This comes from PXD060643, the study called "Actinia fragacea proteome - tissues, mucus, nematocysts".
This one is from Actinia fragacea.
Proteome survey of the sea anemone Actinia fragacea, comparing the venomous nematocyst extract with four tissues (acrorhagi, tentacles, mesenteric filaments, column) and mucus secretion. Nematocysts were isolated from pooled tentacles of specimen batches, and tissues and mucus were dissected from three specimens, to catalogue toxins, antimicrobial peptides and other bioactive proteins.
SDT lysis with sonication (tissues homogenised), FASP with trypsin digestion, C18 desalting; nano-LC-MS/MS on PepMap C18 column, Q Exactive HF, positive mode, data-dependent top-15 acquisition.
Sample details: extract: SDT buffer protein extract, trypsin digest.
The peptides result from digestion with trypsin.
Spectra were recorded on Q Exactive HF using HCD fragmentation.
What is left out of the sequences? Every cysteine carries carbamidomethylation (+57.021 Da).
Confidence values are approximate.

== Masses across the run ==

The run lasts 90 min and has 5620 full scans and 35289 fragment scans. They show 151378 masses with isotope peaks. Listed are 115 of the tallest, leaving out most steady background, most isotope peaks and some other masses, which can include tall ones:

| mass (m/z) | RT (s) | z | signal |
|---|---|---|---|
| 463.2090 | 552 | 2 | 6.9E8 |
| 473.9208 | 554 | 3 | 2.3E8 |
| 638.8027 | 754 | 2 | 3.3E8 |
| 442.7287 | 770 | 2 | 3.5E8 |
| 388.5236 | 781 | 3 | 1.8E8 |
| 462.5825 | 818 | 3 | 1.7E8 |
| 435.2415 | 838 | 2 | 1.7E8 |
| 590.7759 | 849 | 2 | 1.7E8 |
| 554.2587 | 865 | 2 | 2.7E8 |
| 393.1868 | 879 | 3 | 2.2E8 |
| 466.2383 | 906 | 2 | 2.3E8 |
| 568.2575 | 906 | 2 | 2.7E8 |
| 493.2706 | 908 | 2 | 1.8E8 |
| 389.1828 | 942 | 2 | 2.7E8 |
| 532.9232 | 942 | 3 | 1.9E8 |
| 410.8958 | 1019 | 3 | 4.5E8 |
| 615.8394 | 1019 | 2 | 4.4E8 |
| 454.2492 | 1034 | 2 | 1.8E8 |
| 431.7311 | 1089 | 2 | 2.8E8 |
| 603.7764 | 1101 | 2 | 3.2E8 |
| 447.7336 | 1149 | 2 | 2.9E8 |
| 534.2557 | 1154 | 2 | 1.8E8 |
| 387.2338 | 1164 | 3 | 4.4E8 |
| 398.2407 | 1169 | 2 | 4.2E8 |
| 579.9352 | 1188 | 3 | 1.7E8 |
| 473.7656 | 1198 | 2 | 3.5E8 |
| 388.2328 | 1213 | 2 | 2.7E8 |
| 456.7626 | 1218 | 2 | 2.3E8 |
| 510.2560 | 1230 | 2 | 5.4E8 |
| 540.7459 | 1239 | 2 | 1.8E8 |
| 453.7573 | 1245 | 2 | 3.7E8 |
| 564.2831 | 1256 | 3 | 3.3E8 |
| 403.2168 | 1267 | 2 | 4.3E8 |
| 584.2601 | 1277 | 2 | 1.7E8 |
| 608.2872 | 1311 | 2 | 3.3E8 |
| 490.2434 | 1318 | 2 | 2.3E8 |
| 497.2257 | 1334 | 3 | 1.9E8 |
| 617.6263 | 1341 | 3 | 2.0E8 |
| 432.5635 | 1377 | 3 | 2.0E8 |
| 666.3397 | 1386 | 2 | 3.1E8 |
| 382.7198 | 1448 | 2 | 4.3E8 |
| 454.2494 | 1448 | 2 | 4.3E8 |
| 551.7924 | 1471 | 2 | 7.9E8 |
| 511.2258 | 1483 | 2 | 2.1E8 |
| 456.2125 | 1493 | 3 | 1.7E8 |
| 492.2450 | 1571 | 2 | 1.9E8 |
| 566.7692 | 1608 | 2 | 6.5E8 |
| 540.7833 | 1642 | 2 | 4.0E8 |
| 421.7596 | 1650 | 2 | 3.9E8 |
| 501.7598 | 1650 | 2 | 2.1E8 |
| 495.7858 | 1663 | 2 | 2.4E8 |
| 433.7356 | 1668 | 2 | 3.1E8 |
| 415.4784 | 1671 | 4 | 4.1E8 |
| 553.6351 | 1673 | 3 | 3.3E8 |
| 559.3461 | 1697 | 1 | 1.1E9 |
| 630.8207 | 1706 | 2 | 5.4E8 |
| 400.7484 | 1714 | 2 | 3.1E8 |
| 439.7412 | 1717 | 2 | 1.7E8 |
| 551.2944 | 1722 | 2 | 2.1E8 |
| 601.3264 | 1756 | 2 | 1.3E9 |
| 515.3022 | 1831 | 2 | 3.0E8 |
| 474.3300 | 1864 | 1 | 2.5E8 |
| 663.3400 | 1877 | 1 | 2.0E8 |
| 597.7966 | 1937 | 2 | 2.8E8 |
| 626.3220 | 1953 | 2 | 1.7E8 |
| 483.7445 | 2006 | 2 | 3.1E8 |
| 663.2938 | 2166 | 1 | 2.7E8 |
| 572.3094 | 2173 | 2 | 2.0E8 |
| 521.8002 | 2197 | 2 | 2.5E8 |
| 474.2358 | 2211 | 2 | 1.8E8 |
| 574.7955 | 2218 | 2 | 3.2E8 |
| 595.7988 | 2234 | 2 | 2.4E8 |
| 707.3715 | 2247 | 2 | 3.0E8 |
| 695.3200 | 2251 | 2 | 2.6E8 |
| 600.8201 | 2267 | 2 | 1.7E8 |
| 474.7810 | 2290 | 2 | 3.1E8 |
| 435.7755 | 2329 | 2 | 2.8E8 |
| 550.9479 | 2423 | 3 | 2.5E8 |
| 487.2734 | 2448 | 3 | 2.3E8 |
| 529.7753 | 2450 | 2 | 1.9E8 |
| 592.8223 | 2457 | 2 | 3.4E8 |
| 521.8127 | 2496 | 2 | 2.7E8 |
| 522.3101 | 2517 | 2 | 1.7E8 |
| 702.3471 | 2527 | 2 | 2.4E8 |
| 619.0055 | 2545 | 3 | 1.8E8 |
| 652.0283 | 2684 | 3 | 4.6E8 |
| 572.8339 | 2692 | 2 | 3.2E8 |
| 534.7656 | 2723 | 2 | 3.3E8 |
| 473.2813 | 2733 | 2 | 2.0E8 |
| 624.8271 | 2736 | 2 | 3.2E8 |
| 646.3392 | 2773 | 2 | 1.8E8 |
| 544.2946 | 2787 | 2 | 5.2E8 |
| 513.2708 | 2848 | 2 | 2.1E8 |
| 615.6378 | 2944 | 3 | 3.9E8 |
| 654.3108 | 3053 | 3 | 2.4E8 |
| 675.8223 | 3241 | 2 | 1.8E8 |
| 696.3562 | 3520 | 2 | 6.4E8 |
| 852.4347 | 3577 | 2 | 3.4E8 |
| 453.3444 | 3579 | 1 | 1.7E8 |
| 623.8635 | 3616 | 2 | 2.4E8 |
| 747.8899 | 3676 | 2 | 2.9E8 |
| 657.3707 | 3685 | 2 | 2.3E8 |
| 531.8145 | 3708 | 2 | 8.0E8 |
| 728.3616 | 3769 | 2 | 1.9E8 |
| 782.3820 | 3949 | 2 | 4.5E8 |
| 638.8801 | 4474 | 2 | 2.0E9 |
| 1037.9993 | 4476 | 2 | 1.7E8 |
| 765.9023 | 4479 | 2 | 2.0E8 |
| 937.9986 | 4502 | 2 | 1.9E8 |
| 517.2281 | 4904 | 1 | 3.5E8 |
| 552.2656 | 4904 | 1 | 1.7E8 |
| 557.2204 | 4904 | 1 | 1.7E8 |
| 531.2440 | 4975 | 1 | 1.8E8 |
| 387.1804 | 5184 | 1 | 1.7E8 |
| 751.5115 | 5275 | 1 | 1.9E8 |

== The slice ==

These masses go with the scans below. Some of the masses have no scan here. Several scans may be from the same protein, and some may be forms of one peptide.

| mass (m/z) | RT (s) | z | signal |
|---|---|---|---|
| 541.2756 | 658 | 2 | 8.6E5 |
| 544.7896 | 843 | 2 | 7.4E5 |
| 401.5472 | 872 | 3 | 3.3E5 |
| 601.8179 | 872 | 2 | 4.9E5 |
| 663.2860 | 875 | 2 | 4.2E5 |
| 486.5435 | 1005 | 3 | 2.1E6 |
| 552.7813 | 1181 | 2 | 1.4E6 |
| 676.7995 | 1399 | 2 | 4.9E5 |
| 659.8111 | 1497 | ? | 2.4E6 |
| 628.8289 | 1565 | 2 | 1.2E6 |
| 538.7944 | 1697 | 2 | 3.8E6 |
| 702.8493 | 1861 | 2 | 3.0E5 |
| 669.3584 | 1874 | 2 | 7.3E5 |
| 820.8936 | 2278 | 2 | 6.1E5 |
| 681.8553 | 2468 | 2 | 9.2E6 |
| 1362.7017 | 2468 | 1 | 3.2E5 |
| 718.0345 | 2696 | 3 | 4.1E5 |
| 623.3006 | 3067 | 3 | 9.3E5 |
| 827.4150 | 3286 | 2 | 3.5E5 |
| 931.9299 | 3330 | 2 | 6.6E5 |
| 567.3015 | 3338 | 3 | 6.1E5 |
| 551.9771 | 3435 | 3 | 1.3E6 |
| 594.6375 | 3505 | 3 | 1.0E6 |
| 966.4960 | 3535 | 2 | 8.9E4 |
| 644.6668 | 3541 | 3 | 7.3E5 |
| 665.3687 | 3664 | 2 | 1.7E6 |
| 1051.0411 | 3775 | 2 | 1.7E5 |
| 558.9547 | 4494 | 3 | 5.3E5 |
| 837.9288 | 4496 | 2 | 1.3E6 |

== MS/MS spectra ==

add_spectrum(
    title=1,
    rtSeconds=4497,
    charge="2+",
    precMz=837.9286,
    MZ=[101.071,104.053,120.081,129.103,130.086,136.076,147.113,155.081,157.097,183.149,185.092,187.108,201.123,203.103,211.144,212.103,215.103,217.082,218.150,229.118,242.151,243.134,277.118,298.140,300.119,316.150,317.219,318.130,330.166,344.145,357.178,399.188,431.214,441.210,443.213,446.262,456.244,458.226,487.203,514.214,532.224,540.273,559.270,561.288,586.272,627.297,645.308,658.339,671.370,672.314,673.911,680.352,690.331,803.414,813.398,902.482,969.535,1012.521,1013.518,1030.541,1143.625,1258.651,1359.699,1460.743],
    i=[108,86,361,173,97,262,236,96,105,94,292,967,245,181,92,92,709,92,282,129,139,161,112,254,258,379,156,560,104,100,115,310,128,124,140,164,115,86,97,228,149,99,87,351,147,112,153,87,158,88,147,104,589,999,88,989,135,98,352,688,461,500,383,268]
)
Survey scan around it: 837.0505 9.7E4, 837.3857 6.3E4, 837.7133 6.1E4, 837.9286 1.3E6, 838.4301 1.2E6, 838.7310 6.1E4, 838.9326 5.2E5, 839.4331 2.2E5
Putative IDs:
1. DVTTDLQVIEDEVAK [confident]
Fragment annotation: {"y1": 147.11, "y2": 218.15, "y3": 317.22, "y4": 446.26, "y5": 561.29, "y6": 690.33, "y7": 803.41, "y8": 902.48, "y9": 1030.54, "y10": 1143.63, "y11": 1258.65, "y12": 1359.70, "y12(2+)": 680.35, "y13": 1460.74, "b2": 215.10, "b3": 316.15, "b5": 532.22, "b6": 645.31, "y1-18": 129.10, "y1-17": 130.09, "y2-17": 201.12, "y6-18": 672.31, "y9-18": 1012.52, "y9-17": 1013.52, "b3-18": 298.14, "b4-18": 399.19, "b5-18": 514.21, "b6-18": 627.30, "a2": 187.11, "int TT-18": 185.09, "int TT": 203.10, "int TD": 217.08, "int DL": 229.12, "int LQ": 242.15, "int IE": 243.13, "int TTD-18": 300.12, "int TTD": 318.13, "int TDL": 330.17, "int DEV": 344.15, "int DLQ": 357.18, "int TTDL": 431.21, "int DLQV": 456.24, "int TDLQ": 458.23, "int IEDE": 487.20, "immonium Q": 101.07}

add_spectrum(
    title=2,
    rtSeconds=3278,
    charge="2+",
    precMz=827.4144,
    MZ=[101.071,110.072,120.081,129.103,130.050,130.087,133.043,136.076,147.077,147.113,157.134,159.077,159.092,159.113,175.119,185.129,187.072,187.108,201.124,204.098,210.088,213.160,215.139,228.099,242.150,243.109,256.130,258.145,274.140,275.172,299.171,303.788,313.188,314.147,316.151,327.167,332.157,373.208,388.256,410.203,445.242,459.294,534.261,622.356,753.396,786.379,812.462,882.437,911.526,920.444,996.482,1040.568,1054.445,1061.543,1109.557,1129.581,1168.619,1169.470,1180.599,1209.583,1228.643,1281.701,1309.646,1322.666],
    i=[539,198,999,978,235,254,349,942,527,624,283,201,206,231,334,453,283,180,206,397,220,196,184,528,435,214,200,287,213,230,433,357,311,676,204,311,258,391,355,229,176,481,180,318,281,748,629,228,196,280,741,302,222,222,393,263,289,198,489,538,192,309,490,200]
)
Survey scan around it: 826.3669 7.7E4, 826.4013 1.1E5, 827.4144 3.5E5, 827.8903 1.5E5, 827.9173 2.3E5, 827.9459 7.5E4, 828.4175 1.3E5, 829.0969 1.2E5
Putative IDs:
1. GTSVEALNEMYALQK [confident]
Fragment annotation: {"y1": 147.11, "y2": 275.17, "y3": 388.26, "y4": 459.29, "y5": 622.36, "y6": 753.40, "y7": 882.44, "y8": 996.48, "y9": 1109.56, "y10": 1180.60, "y11": 1309.65, "b2": 159.08, "y1-18": 129.10, "y1-17": 130.09, "y2-17": 258.15, "b3-18": 228.10, "b4-18": 327.17, "int ALN": 299.17, "int ALQ": 313.19, "int SVE": 316.15, "immonium Q": 101.07, "immonium Y": 136.08}

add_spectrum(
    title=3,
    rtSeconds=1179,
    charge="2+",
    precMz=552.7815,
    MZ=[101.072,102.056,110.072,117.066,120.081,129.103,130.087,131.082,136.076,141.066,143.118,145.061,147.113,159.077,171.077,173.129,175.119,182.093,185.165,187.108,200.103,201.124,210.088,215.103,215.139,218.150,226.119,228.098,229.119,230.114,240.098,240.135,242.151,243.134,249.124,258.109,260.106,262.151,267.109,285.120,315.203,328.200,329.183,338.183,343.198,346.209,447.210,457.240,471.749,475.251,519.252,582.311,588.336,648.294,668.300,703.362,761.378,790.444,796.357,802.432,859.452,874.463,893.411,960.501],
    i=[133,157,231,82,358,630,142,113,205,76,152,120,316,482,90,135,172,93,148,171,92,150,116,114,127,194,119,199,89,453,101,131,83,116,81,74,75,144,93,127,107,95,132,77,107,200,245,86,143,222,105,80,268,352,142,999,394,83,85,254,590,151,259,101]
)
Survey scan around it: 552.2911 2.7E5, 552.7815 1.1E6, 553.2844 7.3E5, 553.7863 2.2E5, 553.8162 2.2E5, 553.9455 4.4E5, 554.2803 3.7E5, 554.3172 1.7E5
Putative IDs:
1. GSTGVDLEQAK [confident]
Fragment annotation: {"y1": 147.11, "y2": 218.15, "y3": 346.21, "y4": 475.25, "y5": 588.34, "y6": 703.36, "y7": 802.43, "y8": 859.45, "y9": 960.50, "b2": 145.06, "y1-18": 129.10, "y1-17": 130.09, "y2-17": 201.12, "y3-18": 328.20, "y3-17": 329.18, "y4-18": 457.24, "y9-18(2+)": 471.75, "b3-18": 228.10, "b4-18": 285.12, "a2": 117.07, "immonium Q": 101.07, "immonium E": 102.06}

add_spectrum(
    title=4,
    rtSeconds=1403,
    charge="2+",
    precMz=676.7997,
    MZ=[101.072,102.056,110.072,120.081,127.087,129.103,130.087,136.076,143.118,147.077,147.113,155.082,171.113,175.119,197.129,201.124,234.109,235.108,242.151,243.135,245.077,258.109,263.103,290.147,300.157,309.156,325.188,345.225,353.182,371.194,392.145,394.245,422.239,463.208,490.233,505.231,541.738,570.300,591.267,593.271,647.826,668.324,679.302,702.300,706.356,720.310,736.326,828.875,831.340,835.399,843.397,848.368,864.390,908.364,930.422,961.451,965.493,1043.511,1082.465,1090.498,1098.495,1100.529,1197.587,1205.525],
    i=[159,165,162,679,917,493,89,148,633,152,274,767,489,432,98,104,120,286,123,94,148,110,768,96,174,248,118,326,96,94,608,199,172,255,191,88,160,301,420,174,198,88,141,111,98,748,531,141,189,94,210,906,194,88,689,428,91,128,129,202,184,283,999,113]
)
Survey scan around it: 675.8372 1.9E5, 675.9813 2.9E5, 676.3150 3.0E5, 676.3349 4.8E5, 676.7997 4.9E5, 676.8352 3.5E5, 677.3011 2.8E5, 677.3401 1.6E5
Putative IDs:
1. FDELQEQCQR [confident]
Fragment annotation: {"y1": 175.12, "y3": 463.21, "y4": 591.27, "y5": 720.31, "y6": 848.37, "y7": 961.45, "y8": 1090.50, "y9": 1205.53, "b2": 263.10, "b3": 392.15, "b4": 505.23, "y5-18": 702.30, "y6-17": 831.34, "a2": 235.11, "int ELQ-18": 353.18, "int ELQ": 371.19, "immonium Q": 101.07, "immonium E": 102.06, "immonium F": 120.08}

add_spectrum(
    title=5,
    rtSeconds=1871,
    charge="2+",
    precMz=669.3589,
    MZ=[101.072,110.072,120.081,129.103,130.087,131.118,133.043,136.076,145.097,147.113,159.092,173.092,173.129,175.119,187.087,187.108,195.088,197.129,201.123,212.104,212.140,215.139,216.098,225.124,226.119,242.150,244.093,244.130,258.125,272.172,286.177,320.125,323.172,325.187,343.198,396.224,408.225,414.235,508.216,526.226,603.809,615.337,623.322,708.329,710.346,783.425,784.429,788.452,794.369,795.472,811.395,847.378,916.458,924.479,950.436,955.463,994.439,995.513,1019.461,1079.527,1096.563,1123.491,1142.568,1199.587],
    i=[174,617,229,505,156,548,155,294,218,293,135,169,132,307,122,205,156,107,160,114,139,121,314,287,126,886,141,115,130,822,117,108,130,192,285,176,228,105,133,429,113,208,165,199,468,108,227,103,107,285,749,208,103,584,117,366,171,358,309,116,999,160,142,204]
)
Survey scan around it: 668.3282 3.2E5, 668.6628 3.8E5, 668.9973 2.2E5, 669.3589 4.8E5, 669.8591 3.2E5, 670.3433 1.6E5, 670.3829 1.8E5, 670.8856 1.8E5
Putative IDs:
1. LQTALTSSQNFK [confident]
Fragment annotation: {"y1": 147.11, "y3": 408.23, "y6": 710.35, "y7": 811.40, "y8": 924.48, "y9": 995.51, "y10": 1096.56, "b2": 242.15, "b3": 343.20, "b4": 414.24, "y1-18": 129.10, "y1-17": 130.09, "y7-17": 794.37, "y11-18(2+)": 603.81, "b2-17": 225.12, "b3-18": 325.19, "b4-18": 396.22, "int TA-28": 145.10, "int TA": 173.09, "int LT-18": 197.13, "int LT": 215.14, "int SQ": 216.10, "int TAL": 286.18, "immonium Q": 101.07, "immonium F": 120.08}

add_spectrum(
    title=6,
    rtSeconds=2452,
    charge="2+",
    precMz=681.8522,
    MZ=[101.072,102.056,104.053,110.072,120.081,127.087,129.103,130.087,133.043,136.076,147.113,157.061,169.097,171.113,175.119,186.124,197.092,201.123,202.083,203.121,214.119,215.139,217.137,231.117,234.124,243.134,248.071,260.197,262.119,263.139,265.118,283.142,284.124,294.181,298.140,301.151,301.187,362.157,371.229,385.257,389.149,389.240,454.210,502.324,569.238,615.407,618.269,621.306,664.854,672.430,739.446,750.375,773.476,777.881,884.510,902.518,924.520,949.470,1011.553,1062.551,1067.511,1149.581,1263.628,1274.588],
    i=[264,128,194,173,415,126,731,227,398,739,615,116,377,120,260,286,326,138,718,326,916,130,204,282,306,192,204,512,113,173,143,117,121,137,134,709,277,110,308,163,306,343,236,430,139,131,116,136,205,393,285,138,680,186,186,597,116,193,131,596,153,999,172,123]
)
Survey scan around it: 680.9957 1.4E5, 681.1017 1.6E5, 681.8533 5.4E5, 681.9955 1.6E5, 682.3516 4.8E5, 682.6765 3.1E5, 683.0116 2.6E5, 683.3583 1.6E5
Putative IDs:
1. VNSCETGLIELK [confident]
Fragment annotation: {"y1": 147.11, "y2": 260.20, "y3": 389.24, "y4": 502.32, "y5": 615.41, "y6": 672.43, "y7": 773.48, "y8": 902.52, "y9": 1062.55, "y10": 1149.58, "y11": 1263.63, "b2": 214.12, "b3": 301.15, "y1-18": 129.10, "y1-17": 130.09, "y3-18": 371.23, "y8-18": 884.51, "b2-17": 197.09, "b3-18": 283.14, "b3-17": 284.12, "a2": 186.12, "int GL": 171.11, "int NS": 202.08, "int IE-28": 215.14, "int IE": 243.13, "int SC": 248.07, "immonium E": 102.06, "immonium C(cam)": 133.04}

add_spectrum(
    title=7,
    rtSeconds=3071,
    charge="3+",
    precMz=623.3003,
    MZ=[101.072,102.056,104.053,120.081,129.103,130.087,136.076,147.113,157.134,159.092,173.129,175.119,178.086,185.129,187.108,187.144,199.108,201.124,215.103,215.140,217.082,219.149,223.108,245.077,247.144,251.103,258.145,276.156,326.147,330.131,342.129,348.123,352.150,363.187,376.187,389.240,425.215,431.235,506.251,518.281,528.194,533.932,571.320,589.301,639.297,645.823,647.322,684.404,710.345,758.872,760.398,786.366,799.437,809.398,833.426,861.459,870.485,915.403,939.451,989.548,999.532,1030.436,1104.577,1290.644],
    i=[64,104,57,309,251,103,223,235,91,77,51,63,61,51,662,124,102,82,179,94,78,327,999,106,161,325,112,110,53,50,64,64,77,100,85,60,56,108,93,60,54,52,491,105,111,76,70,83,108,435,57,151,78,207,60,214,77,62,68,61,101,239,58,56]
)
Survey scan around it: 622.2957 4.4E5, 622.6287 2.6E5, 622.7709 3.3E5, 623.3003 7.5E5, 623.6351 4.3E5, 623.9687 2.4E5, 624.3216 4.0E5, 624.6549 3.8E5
Putative IDs:
1. SYTPEDADKTLEELEK [confident]
Fragment annotation: {"y1": 147.11, "y2": 276.16, "y3": 389.24, "y4": 518.28, "y5": 647.32, "y7": 861.46, "y7(2+)": 431.24, "y8": 989.55, "y9": 1104.58, "y11": 1290.64, "y11(2+)": 645.82, "y12(2+)": 710.35, "y13(2+)": 758.87, "y13(3+)": 506.25, "y14(2+)": 809.40, "b2": 251.10, "b3": 352.15, "y1-18": 129.10, "y1-17": 130.09, "y2-18": 258.15, "a2": 223.11, "int TL-28": 187.14, "int TP": 199.11, "int TL": 215.14, "int ED-28": 217.08, "int ED": 245.08, "int PED": 342.13, "int PEDAD": 528.19, "immonium E": 102.06, "immonium Y": 136.08}

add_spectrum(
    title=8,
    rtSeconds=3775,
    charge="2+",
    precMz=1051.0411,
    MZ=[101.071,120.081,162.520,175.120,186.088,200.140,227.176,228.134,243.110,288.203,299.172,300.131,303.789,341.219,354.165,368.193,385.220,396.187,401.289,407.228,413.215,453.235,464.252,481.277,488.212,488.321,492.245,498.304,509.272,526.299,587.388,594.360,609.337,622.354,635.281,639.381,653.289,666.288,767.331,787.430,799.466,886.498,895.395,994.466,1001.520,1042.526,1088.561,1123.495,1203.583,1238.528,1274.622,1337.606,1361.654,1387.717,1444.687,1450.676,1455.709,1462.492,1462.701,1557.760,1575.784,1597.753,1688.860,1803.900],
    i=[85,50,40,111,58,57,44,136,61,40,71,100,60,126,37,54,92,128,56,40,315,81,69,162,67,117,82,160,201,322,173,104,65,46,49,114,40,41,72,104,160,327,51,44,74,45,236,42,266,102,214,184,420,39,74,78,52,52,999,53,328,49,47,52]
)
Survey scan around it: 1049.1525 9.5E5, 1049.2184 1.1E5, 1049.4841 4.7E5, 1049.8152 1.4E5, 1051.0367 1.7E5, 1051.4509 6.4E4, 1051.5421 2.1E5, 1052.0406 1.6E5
Putative IDs:
1. IGQNLITSADSDSPDVSLLR [confident]
Fragment annotation: {"y1": 175.12, "y2": 288.20, "y3": 401.29, "y4": 488.32, "y5": 587.39, "y7": 799.47, "y8": 886.50, "y9": 1001.52, "y10": 1088.56, "y11": 1203.58, "y12": 1274.62, "y13": 1361.65, "y14": 1462.70, "y15": 1575.78, "y16": 1688.86, "b3": 299.17, "b4": 413.22, "b5": 526.30, "b6": 639.38, "y14-18": 1444.69, "y15-18": 1557.76, "b4-17": 396.19, "b5-17": 509.27, "b6-17": 622.35, "a4": 385.22, "a5": 498.30, "parent-17(2+)": 1042.53, "int GQ": 186.09, "int NL-28": 200.14, "int LI": 227.18, "int NL": 228.13, "int QN": 243.11, "int GQN": 300.13, "int NLI": 341.22, "immonium Q": 101.07}

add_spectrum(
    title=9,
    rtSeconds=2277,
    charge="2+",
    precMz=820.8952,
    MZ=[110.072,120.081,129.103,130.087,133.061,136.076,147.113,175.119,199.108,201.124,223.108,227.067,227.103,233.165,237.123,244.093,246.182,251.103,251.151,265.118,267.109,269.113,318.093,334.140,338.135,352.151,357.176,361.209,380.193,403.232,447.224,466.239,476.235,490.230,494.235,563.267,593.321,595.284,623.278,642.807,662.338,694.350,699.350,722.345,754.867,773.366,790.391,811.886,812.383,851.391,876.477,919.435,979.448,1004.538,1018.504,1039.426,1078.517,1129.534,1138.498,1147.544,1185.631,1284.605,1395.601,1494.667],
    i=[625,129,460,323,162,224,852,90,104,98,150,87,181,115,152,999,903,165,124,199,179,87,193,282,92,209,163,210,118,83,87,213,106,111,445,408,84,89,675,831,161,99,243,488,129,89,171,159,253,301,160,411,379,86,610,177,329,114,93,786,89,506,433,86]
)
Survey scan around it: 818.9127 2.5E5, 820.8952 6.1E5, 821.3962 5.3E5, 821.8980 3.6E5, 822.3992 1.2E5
Putative IDs: unassigned

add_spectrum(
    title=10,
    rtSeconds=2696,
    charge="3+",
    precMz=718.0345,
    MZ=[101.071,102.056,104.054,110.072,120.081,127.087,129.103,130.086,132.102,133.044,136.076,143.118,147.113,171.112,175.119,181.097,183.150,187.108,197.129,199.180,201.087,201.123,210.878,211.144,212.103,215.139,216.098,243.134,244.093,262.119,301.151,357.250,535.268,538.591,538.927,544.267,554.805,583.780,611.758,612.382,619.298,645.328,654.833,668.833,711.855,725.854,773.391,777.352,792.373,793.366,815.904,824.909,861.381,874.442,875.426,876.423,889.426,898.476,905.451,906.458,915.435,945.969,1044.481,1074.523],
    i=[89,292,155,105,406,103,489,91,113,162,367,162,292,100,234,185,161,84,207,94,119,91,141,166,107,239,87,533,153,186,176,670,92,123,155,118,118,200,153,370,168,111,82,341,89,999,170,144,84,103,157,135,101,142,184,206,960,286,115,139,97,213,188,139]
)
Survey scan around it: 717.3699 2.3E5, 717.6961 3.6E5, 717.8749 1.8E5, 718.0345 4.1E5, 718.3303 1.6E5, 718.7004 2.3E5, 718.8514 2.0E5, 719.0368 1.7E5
Putative IDs:
1. KVDEQISDEPLGNDPVQLR [probable]
Fragment annotation: {"y1": 175.12, "y5": 612.38, "y8": 898.48, "y10(2+)": 554.81, "y16(2+)": 905.45, "b8": 915.44, "b9": 1044.48, "y13-17(2+)": 711.86, "b2-17": 211.14, "b11-17(2+)": 619.30, "immonium Q": 101.07, "immonium E": 102.06}

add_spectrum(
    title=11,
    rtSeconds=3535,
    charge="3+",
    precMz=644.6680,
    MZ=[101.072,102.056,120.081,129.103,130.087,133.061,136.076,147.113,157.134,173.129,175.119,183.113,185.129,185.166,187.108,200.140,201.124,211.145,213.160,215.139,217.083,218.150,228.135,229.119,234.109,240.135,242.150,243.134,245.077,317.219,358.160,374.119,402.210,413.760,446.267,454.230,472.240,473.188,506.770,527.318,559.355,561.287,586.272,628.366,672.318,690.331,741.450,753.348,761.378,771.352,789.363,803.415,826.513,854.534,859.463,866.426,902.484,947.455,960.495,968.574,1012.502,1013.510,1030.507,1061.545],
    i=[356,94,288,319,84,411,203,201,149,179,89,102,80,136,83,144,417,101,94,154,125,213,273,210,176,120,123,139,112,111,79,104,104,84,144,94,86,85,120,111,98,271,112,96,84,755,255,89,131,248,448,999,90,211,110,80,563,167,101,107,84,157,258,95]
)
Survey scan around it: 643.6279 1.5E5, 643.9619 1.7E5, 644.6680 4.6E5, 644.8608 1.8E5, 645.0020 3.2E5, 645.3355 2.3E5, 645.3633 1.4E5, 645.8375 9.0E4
Against scan 1, this peptide measures about 257.14 Da heavier. Recurring here: scan 1's y1, y2, y3, y5, y6, y7 and y8. Moved by the same mass: scan 1's b2 to 472.24 (b4 here), b5 to 789.36 (b7 here).
Putative IDs:
1. EKDVTTDLQVIEDEVAK [confident]
Fragment annotation: {"y1": 147.11, "y2": 218.15, "y3": 317.22, "y5": 561.29, "y6": 690.33, "y7": 803.42, "y7(2+)": 402.21, "y8": 902.48, "b4": 472.24, "b7": 789.36, "b9": 1030.51, "y1-18": 129.10, "y1-17": 130.09, "y2-18": 200.14, "y2-17": 201.12, "y6-18": 672.32, "y9-17": 1013.51, "y9-18(2+)": 506.77, "b2-18": 240.14, "b4-18": 454.23, "b7-18": 771.35, "b9-18": 1012.50, "a1": 102.06, "int VI-28": 185.17, "int VI": 213.16, "int IE-28": 215.14, "int TD": 217.08, "int QV": 228.14, "int DL": 229.12, "int LQ": 242.15, "int IE": 243.13, "int ED": 245.08, "int IED": 358.16, "int EDE": 374.12, "int EDEV": 473.19, "immonium Q": 101.07}

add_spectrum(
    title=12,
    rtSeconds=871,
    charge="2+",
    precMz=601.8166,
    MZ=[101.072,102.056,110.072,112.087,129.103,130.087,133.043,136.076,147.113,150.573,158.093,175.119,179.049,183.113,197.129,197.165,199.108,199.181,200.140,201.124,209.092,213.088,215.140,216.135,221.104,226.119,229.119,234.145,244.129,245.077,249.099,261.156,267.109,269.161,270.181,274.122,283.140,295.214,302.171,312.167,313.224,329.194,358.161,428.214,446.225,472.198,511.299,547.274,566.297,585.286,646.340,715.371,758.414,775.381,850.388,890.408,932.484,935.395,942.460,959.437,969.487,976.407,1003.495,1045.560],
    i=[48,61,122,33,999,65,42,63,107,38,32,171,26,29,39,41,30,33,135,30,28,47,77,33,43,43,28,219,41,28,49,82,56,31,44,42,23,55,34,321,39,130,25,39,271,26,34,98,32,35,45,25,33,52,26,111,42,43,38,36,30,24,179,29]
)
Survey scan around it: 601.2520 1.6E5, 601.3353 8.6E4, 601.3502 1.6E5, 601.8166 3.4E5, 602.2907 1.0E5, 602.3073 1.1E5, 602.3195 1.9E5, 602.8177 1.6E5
Putative IDs:
1. AKLDEVTPDSK [confident]
Fragment annotation: {"y1": 147.11, "y2": 234.15, "y4": 446.23, "y5": 547.27, "y6": 646.34, "y7": 775.38, "y8": 890.41, "y9": 1003.50, "y10(2+)": 566.30, "b2": 200.14, "b3": 313.22, "b9": 969.49, "y1-18": 129.10, "y1-17": 130.09, "y2-18": 216.14, "y4-18": 428.21, "b2-17": 183.11, "b3-18": 295.21, "int LDE": 358.16, "immonium E": 102.06}

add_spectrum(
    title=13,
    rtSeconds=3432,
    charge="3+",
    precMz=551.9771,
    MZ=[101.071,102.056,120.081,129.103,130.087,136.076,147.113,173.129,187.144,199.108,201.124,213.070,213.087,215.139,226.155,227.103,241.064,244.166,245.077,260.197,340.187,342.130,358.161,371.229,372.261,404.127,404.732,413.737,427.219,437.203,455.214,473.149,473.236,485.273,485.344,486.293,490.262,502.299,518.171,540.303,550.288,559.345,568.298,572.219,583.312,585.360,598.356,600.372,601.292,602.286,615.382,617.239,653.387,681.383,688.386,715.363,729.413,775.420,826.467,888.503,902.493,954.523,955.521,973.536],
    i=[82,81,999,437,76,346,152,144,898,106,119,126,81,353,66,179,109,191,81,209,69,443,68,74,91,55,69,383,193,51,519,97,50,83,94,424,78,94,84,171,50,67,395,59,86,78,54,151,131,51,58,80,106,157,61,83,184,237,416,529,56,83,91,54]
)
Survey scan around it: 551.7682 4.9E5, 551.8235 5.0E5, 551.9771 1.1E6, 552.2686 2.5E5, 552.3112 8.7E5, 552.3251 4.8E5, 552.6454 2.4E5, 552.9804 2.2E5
Putative IDs:
1. LPDEILFPEDIKPK [confident]
Fragment annotation: {"y1": 147.11, "y2": 244.17, "y3": 372.26, "y4": 485.34, "y5": 600.37, "y6": 729.41, "y7": 826.47, "y7(2+)": 413.74, "y8": 973.54, "b4": 455.21, "b5": 568.30, "b6": 681.38, "y1-18": 129.10, "y1-17": 130.09, "y2-18": 226.16, "y7-18(2+)": 404.73, "y8-18": 955.52, "b4-18": 437.20, "b5-18": 550.29, "a4": 427.22, "a5": 540.30, "a6": 653.39, "int PDE": 342.13, "int DEI": 358.16, "int PEDIK": 583.31, "int PDEILF": 715.36, "immonium E": 102.06, "immonium F": 120.08}

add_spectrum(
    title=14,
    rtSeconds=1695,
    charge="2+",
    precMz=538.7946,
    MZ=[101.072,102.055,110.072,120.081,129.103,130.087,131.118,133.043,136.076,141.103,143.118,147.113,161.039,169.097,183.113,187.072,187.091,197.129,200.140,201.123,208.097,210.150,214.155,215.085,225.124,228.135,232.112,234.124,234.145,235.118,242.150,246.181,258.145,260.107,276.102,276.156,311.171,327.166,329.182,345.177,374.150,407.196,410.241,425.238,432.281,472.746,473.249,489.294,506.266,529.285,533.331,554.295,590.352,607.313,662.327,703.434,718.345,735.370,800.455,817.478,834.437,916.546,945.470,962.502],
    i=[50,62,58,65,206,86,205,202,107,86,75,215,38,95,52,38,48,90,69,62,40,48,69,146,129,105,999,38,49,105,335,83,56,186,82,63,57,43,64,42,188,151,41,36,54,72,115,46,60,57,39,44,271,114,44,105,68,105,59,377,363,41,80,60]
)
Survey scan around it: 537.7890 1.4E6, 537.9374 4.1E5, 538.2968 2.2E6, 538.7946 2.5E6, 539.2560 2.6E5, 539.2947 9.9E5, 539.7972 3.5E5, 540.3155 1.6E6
Putative IDs:
1. IQVQTVMEK as its M+1 isotope [probable]
Fragment annotation: {"y1": 147.11, "y2": 276.16, "y3": 407.20, "y4": 506.27, "y5": 607.31, "y6": 735.37, "y7": 834.44, "y8": 962.50, "b2": 242.15, "y1-18": 129.10, "y1-17": 130.09, "y2-18": 258.15, "y6-17": 718.35, "y8-17": 945.47, "y8-18(2+)": 472.75, "b2-17": 225.12, "a2": 214.16, "parent-18(2+)": 529.29, "int VQT-18": 311.17, "int VQT": 329.18, "immonium Q": 101.07, "immonium E": 102.06, "y8-18(2+) M+1": 473.25}

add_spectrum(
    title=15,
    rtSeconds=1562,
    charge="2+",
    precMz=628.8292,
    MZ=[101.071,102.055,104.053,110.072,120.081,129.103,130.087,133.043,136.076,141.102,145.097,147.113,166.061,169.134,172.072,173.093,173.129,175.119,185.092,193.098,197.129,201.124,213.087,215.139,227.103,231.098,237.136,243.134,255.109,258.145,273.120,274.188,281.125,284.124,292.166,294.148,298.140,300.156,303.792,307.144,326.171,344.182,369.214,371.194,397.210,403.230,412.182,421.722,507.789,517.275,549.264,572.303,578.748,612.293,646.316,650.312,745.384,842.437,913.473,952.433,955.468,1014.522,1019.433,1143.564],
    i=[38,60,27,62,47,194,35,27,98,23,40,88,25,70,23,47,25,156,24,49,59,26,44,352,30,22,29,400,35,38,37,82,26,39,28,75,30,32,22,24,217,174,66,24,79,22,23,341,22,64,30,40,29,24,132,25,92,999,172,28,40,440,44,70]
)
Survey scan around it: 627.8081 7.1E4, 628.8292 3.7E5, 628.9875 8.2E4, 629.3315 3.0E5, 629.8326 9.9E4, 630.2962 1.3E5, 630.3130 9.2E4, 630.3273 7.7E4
Putative IDs:
1. IETAPVENEVR [confident]
Fragment annotation: {"y1": 175.12, "y2": 274.19, "y3": 403.23, "y4": 517.28, "y5": 646.32, "y6": 745.38, "y7": 842.44, "y7(2+)": 421.72, "y8": 913.47, "y9": 1014.52, "y10": 1143.56, "b2": 243.13, "b3": 344.18, "b3-18": 326.17, "b4-18": 397.21, "a2": 215.14, "int TA-28": 145.10, "int PV-28": 169.13, "int TA": 173.09, "int PV": 197.13, "int ET-18": 213.09, "int ET": 231.10, "int TAPV": 369.21, "immonium E": 102.06}

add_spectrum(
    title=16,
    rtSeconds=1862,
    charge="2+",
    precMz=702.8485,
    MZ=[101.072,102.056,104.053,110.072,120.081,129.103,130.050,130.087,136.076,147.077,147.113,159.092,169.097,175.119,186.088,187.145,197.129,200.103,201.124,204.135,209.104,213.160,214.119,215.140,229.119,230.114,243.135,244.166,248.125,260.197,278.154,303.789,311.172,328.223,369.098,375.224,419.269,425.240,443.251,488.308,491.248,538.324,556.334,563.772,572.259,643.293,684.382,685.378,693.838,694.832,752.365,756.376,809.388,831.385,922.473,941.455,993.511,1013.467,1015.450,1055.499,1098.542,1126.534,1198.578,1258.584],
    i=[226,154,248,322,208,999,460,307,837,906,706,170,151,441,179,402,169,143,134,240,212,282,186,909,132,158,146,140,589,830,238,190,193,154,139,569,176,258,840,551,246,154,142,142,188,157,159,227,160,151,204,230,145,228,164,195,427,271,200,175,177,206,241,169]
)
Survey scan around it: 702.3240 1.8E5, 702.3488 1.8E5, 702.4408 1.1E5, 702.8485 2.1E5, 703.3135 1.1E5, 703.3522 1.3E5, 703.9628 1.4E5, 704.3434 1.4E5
Putative IDs:
1. NRWDALNANAMK as its M+1 isotope [confident]
Fragment annotation: {"y1": 147.11, "y2": 278.15, "b4": 572.26, "b5": 643.29, "b6": 756.38, "b8": 941.46, "b9": 1055.50, "b10": 1126.53, "b10(2+)": 563.77, "y1-18": 129.10, "y1-17": 130.09, "a10": 1098.54, "parent-17(2+)": 693.84, "immonium M": 104.05, "immonium W": 159.09}

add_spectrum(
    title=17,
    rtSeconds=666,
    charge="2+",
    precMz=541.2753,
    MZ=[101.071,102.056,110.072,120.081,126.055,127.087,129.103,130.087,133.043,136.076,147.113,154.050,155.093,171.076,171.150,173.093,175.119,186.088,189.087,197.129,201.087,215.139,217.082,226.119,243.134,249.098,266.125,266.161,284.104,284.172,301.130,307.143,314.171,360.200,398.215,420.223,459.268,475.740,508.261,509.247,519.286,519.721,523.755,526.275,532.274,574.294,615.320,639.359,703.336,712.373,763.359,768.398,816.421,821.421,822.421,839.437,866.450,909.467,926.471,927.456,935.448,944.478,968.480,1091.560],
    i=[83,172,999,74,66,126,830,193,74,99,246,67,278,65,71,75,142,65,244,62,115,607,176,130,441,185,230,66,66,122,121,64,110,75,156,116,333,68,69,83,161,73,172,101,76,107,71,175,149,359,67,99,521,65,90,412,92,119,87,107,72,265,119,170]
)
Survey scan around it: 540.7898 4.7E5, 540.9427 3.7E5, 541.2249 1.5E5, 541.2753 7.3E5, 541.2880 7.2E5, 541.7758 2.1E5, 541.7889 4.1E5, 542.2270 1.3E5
Putative IDs:
1. HQLEDVGQR [confident]
Fragment annotation: {"y1": 175.12, "y3": 360.20, "y4": 459.27, "y5": 574.29, "y6": 703.34, "y7": 816.42, "y8": 944.48, "b2": 266.13, "y8-18": 926.47, "y8-17": 927.46, "b2-17": 249.10, "immonium Q": 101.07, "immonium E": 102.06, "immonium H": 110.07}

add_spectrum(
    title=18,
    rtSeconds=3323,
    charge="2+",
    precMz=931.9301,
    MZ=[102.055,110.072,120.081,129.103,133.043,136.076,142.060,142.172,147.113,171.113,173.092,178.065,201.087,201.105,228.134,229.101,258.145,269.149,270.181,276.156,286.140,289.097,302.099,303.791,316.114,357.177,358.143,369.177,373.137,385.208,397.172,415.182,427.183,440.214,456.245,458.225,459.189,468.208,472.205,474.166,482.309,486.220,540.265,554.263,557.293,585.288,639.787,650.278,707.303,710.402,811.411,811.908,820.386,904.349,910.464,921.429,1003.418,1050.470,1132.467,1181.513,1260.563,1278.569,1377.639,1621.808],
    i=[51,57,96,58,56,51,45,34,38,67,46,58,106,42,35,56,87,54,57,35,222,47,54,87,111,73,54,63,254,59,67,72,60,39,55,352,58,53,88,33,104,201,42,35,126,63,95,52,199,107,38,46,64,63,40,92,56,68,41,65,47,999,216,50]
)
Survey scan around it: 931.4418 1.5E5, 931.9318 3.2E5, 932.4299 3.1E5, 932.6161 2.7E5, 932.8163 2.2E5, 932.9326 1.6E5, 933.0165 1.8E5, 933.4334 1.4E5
Putative IDs: no peptide assigned

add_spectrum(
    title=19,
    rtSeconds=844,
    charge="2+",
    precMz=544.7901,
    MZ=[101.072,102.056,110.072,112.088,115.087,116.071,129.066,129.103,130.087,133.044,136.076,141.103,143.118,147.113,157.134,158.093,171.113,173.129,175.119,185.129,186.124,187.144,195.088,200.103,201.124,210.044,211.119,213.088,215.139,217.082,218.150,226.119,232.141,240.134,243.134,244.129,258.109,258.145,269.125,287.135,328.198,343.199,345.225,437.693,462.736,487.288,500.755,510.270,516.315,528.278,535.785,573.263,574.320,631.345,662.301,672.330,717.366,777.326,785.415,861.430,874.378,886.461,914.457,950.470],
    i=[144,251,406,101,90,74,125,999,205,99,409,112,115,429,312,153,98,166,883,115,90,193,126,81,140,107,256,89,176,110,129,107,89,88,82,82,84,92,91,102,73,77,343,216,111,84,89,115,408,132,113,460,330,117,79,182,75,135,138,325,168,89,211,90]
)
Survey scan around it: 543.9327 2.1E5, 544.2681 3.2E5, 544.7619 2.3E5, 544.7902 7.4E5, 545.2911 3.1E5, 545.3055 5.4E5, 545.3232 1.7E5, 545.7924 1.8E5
Putative IDs:
1. ARTEDVLER [confident]
Fragment annotation: {"y1": 175.12, "y4": 516.32, "y5": 631.35, "y7": 861.43, "b5": 573.26, "b5(2+)": 287.14, "b6": 672.33, "b7": 785.42, "b8": 914.46, "y1-17": 158.09, "y8-17(2+)": 500.76, "b2-17": 211.12, "a8": 886.46, "parent-18(2+)": 535.79, "immonium E": 102.06, "immonium R-17": 112.09}

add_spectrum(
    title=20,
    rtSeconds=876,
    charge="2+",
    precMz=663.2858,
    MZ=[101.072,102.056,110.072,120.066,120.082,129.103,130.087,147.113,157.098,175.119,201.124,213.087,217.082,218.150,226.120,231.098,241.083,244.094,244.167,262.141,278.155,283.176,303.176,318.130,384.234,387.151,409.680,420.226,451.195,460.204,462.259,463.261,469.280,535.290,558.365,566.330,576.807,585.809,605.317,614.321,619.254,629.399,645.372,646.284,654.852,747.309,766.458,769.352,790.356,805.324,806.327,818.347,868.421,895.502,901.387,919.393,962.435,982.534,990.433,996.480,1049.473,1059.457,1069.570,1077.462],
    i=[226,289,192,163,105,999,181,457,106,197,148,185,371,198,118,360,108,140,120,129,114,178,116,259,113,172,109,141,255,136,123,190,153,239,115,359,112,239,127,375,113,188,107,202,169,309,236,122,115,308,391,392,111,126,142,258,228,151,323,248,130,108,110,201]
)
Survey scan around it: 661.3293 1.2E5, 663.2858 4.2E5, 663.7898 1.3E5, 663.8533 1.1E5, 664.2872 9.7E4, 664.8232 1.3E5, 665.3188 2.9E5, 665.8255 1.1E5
Putative IDs:
1. SRDEMQATASET [confident]
Fragment annotation: {"y1": 120.07, "b5": 619.25, "b6": 747.31, "b7": 818.35, "b7(2+)": 409.68, "b8": 919.39, "b8(2+)": 460.20, "b9": 990.43, "b10": 1077.46, "y1-18": 102.06, "y2-18": 231.10, "y3-18": 318.13, "b8-18": 901.39, "b8-18(2+)": 451.20, "b10-18": 1059.46, "a7": 790.36, "a9": 962.44, "a10": 1049.47, "immonium Q": 101.07}

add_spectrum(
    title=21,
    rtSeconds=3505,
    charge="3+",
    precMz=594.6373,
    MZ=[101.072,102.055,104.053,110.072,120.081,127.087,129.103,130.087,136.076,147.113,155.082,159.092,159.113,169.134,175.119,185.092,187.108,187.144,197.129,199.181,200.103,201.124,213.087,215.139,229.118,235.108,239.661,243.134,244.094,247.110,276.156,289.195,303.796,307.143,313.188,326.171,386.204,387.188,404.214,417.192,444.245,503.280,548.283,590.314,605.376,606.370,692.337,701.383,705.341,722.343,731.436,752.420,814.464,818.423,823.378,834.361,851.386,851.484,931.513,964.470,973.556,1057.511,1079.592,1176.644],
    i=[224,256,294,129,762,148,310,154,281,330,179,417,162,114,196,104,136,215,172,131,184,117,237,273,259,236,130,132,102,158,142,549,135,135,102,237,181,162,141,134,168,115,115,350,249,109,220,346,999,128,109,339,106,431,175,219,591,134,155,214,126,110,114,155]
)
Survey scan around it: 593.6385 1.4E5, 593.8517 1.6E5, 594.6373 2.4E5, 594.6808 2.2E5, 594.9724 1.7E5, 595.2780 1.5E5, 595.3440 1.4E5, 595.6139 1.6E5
Putative IDs:
1. QLHDVEELLDSVQEK [confident]
Fragment annotation: {"y1": 147.11, "y2": 276.16, "y3": 404.21, "y4": 503.28, "y5": 590.31, "y6": 705.34, "y7": 818.42, "y8": 931.51, "b6": 722.34, "b7": 851.39, "b8": 964.47, "y1-18": 129.10, "y1-17": 130.09, "y3-18": 386.20, "y3-17": 387.19, "b7-17": 834.36, "b7-18(2+)": 417.19, "a1": 101.07, "immonium E": 102.06, "immonium H": 110.07}

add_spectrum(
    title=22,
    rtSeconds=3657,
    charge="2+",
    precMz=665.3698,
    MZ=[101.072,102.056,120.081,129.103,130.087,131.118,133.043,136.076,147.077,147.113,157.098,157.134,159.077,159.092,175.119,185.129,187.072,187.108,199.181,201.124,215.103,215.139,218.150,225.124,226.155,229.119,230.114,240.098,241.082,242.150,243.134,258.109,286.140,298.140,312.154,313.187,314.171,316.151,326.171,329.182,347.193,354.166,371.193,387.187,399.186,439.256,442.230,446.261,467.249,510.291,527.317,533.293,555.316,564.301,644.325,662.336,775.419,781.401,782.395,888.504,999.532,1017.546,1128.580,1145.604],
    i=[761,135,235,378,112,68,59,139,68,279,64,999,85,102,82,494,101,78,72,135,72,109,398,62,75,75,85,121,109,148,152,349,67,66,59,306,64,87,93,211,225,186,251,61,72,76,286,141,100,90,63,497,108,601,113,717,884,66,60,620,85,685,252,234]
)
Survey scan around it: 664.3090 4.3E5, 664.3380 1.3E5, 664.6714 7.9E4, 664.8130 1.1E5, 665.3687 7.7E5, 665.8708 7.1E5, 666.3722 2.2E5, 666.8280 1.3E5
Putative IDs: not identified

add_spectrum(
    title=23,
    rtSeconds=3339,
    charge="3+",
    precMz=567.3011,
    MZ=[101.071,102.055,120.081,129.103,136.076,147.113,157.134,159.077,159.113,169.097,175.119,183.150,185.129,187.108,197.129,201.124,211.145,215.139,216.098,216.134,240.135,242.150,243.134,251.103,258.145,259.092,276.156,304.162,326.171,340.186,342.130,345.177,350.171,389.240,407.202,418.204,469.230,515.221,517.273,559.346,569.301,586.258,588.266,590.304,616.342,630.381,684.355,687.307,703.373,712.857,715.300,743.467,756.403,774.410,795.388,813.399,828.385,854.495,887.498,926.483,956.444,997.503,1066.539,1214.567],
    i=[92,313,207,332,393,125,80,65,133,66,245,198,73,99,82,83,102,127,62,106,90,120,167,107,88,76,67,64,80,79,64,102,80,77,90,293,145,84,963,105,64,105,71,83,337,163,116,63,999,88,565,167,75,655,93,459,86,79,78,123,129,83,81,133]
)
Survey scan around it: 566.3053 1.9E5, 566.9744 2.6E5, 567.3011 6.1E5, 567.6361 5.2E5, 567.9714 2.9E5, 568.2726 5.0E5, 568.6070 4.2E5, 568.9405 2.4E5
Putative IDs:
1. SKEPLEELASVVNER [confident]
Fragment annotation: {"y1": 175.12, "y2": 304.16, "y3": 418.20, "y4": 517.27, "y5": 616.34, "y6": 703.37, "y7": 774.41, "y8": 887.50, "b2": 216.13, "b3": 345.18, "b6": 684.36, "b7": 813.40, "b7(2+)": 407.20, "b8": 926.48, "y7-18": 756.40, "b7-18": 795.39, "b10-18": 1066.54, "int LA-28": 157.13, "int AS": 159.08, "int SV-28": 159.11, "int SV-18": 169.10, "int PL-28": 183.15, "int LA": 185.13, "int SV": 187.11, "int PL": 211.15, "int LE-28": 215.14, "int KE-18": 240.14, "int LE": 243.13, "int KE": 258.15, "int EE": 259.09, "int EPL": 340.19, "int EPLE": 469.23, "immonium E": 102.06}
Likely interfering peptide: ERNDAEIQLAGLLEK [z=3] - y1 147.11, y2 276.16, y3 389.24, b4 515.22, y5 559.35, b5 586.26, y6 630.38, b6 715.30, y7 743.47, b7 828.39, b8 956.44

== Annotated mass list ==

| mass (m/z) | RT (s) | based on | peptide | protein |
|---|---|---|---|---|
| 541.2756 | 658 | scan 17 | HQLEDVGQR | Nesprin-1-like (A0A6P8J3K3) |
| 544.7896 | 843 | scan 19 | ARTEDVLER | Nesprin-1-like (A0A6P8J3K3) |
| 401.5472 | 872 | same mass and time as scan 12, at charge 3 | AKLDEVTPDSK | Nesprin-1-like (A0A6P8J3K3) |
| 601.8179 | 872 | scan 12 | AKLDEVTPDSK | Nesprin-1-like (A0A6P8J3K3) |
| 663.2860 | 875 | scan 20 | SRDEMQATASET | Nesprin-1-like (A0A6P8J3K3) |
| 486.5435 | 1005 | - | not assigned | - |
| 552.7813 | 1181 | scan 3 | GSTGVDLEQAK | Nesprin-1-like (A0A6P8J3K3) |
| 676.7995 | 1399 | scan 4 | FDELQEQCQR | Nesprin-1-like (A0A6P8J3K3) |
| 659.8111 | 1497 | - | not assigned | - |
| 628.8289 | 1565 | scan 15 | IETAPVENEVR | Nesprin-1-like (A0A6P8J3K3) |
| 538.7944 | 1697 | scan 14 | IQVQTVMEK as its M+1 isotope | Nesprin-1-like (A0A6P8J3K3) |
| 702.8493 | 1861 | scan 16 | NRWDALNANAMK as its M+1 isotope | Nesprin-1-like (A0A6P8J3K3) |
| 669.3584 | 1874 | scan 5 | LQTALTSSQNFK | Nesprin-1-like (A0A6P8J3K3) |
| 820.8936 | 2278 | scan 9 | not assigned | - |
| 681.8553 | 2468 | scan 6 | VNSCETGLIELK | Nesprin-1-like (A0A6P8J3K3) |
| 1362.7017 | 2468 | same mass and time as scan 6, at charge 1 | VNSCETGLIELK | Nesprin-1-like (A0A6P8J3K3) |
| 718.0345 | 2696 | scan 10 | KVDEQISDEPLGNDPVQLR | Nesprin-1-like (A0A6P8J3K3) |
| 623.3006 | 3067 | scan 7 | SYTPEDADKTLEELEK | Nesprin-1-like (A0A6P8J3K3) |
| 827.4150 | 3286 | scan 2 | GTSVEALNEMYALQK | Nesprin-1-like (A0A6P8J3K3) |
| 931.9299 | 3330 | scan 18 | not assigned | - |
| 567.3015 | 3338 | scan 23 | SKEPLEELASVVNER | Nesprin-1-like (A0A6P8J3K3) |
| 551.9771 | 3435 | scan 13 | LPDEILFPEDIKPK | Nesprin-1-like (A0A6P8J3K3) |
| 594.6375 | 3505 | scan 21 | QLHDVEELLDSVQEK | Nesprin-1-like (A0A6P8J3K3) |
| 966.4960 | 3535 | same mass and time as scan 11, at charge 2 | EKDVTTDLQVIEDEVAK | Nesprin-1-like (A0A6P8J3K3) |
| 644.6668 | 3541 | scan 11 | EKDVTTDLQVIEDEVAK | Nesprin-1-like (A0A6P8J3K3) |
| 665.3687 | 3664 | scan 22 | not assigned | - |
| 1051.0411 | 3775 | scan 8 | IGQNLITSADSDSPDVSLLR | Nesprin-1-like (A0A6P8J3K3) |
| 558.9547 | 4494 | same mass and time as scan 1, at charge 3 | DVTTDLQVIEDEVAK | Nesprin-1-like (A0A6P8J3K3) |
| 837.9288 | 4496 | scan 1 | DVTTDLQVIEDEVAK | Nesprin-1-like (A0A6P8J3K3) |

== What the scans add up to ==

- Scans 1, 2, 3, 4, 5, 6, 7, 8, 10, 11, 12, 13, 14, 15, 16, 17, 19, 20, 21 and 23: 20 peptides of Nesprin-1-like (LOC116308019, A0A6P8J3K3, Actinia tenebrosa). These scans cover residues 1253-1261, 1391-1402, 1411-1419, 1785-1796, 1844-1858, 1986-1995, 3206-3219, 4407-4425, 5180-5190, 5563-5573, 6230-6241, 6654-6670, 6888-6902, 7278-7292, 7631-7650, 7931-7946, 7988-7999, 8177-8185 and 8773-8783 of its 13081 residues.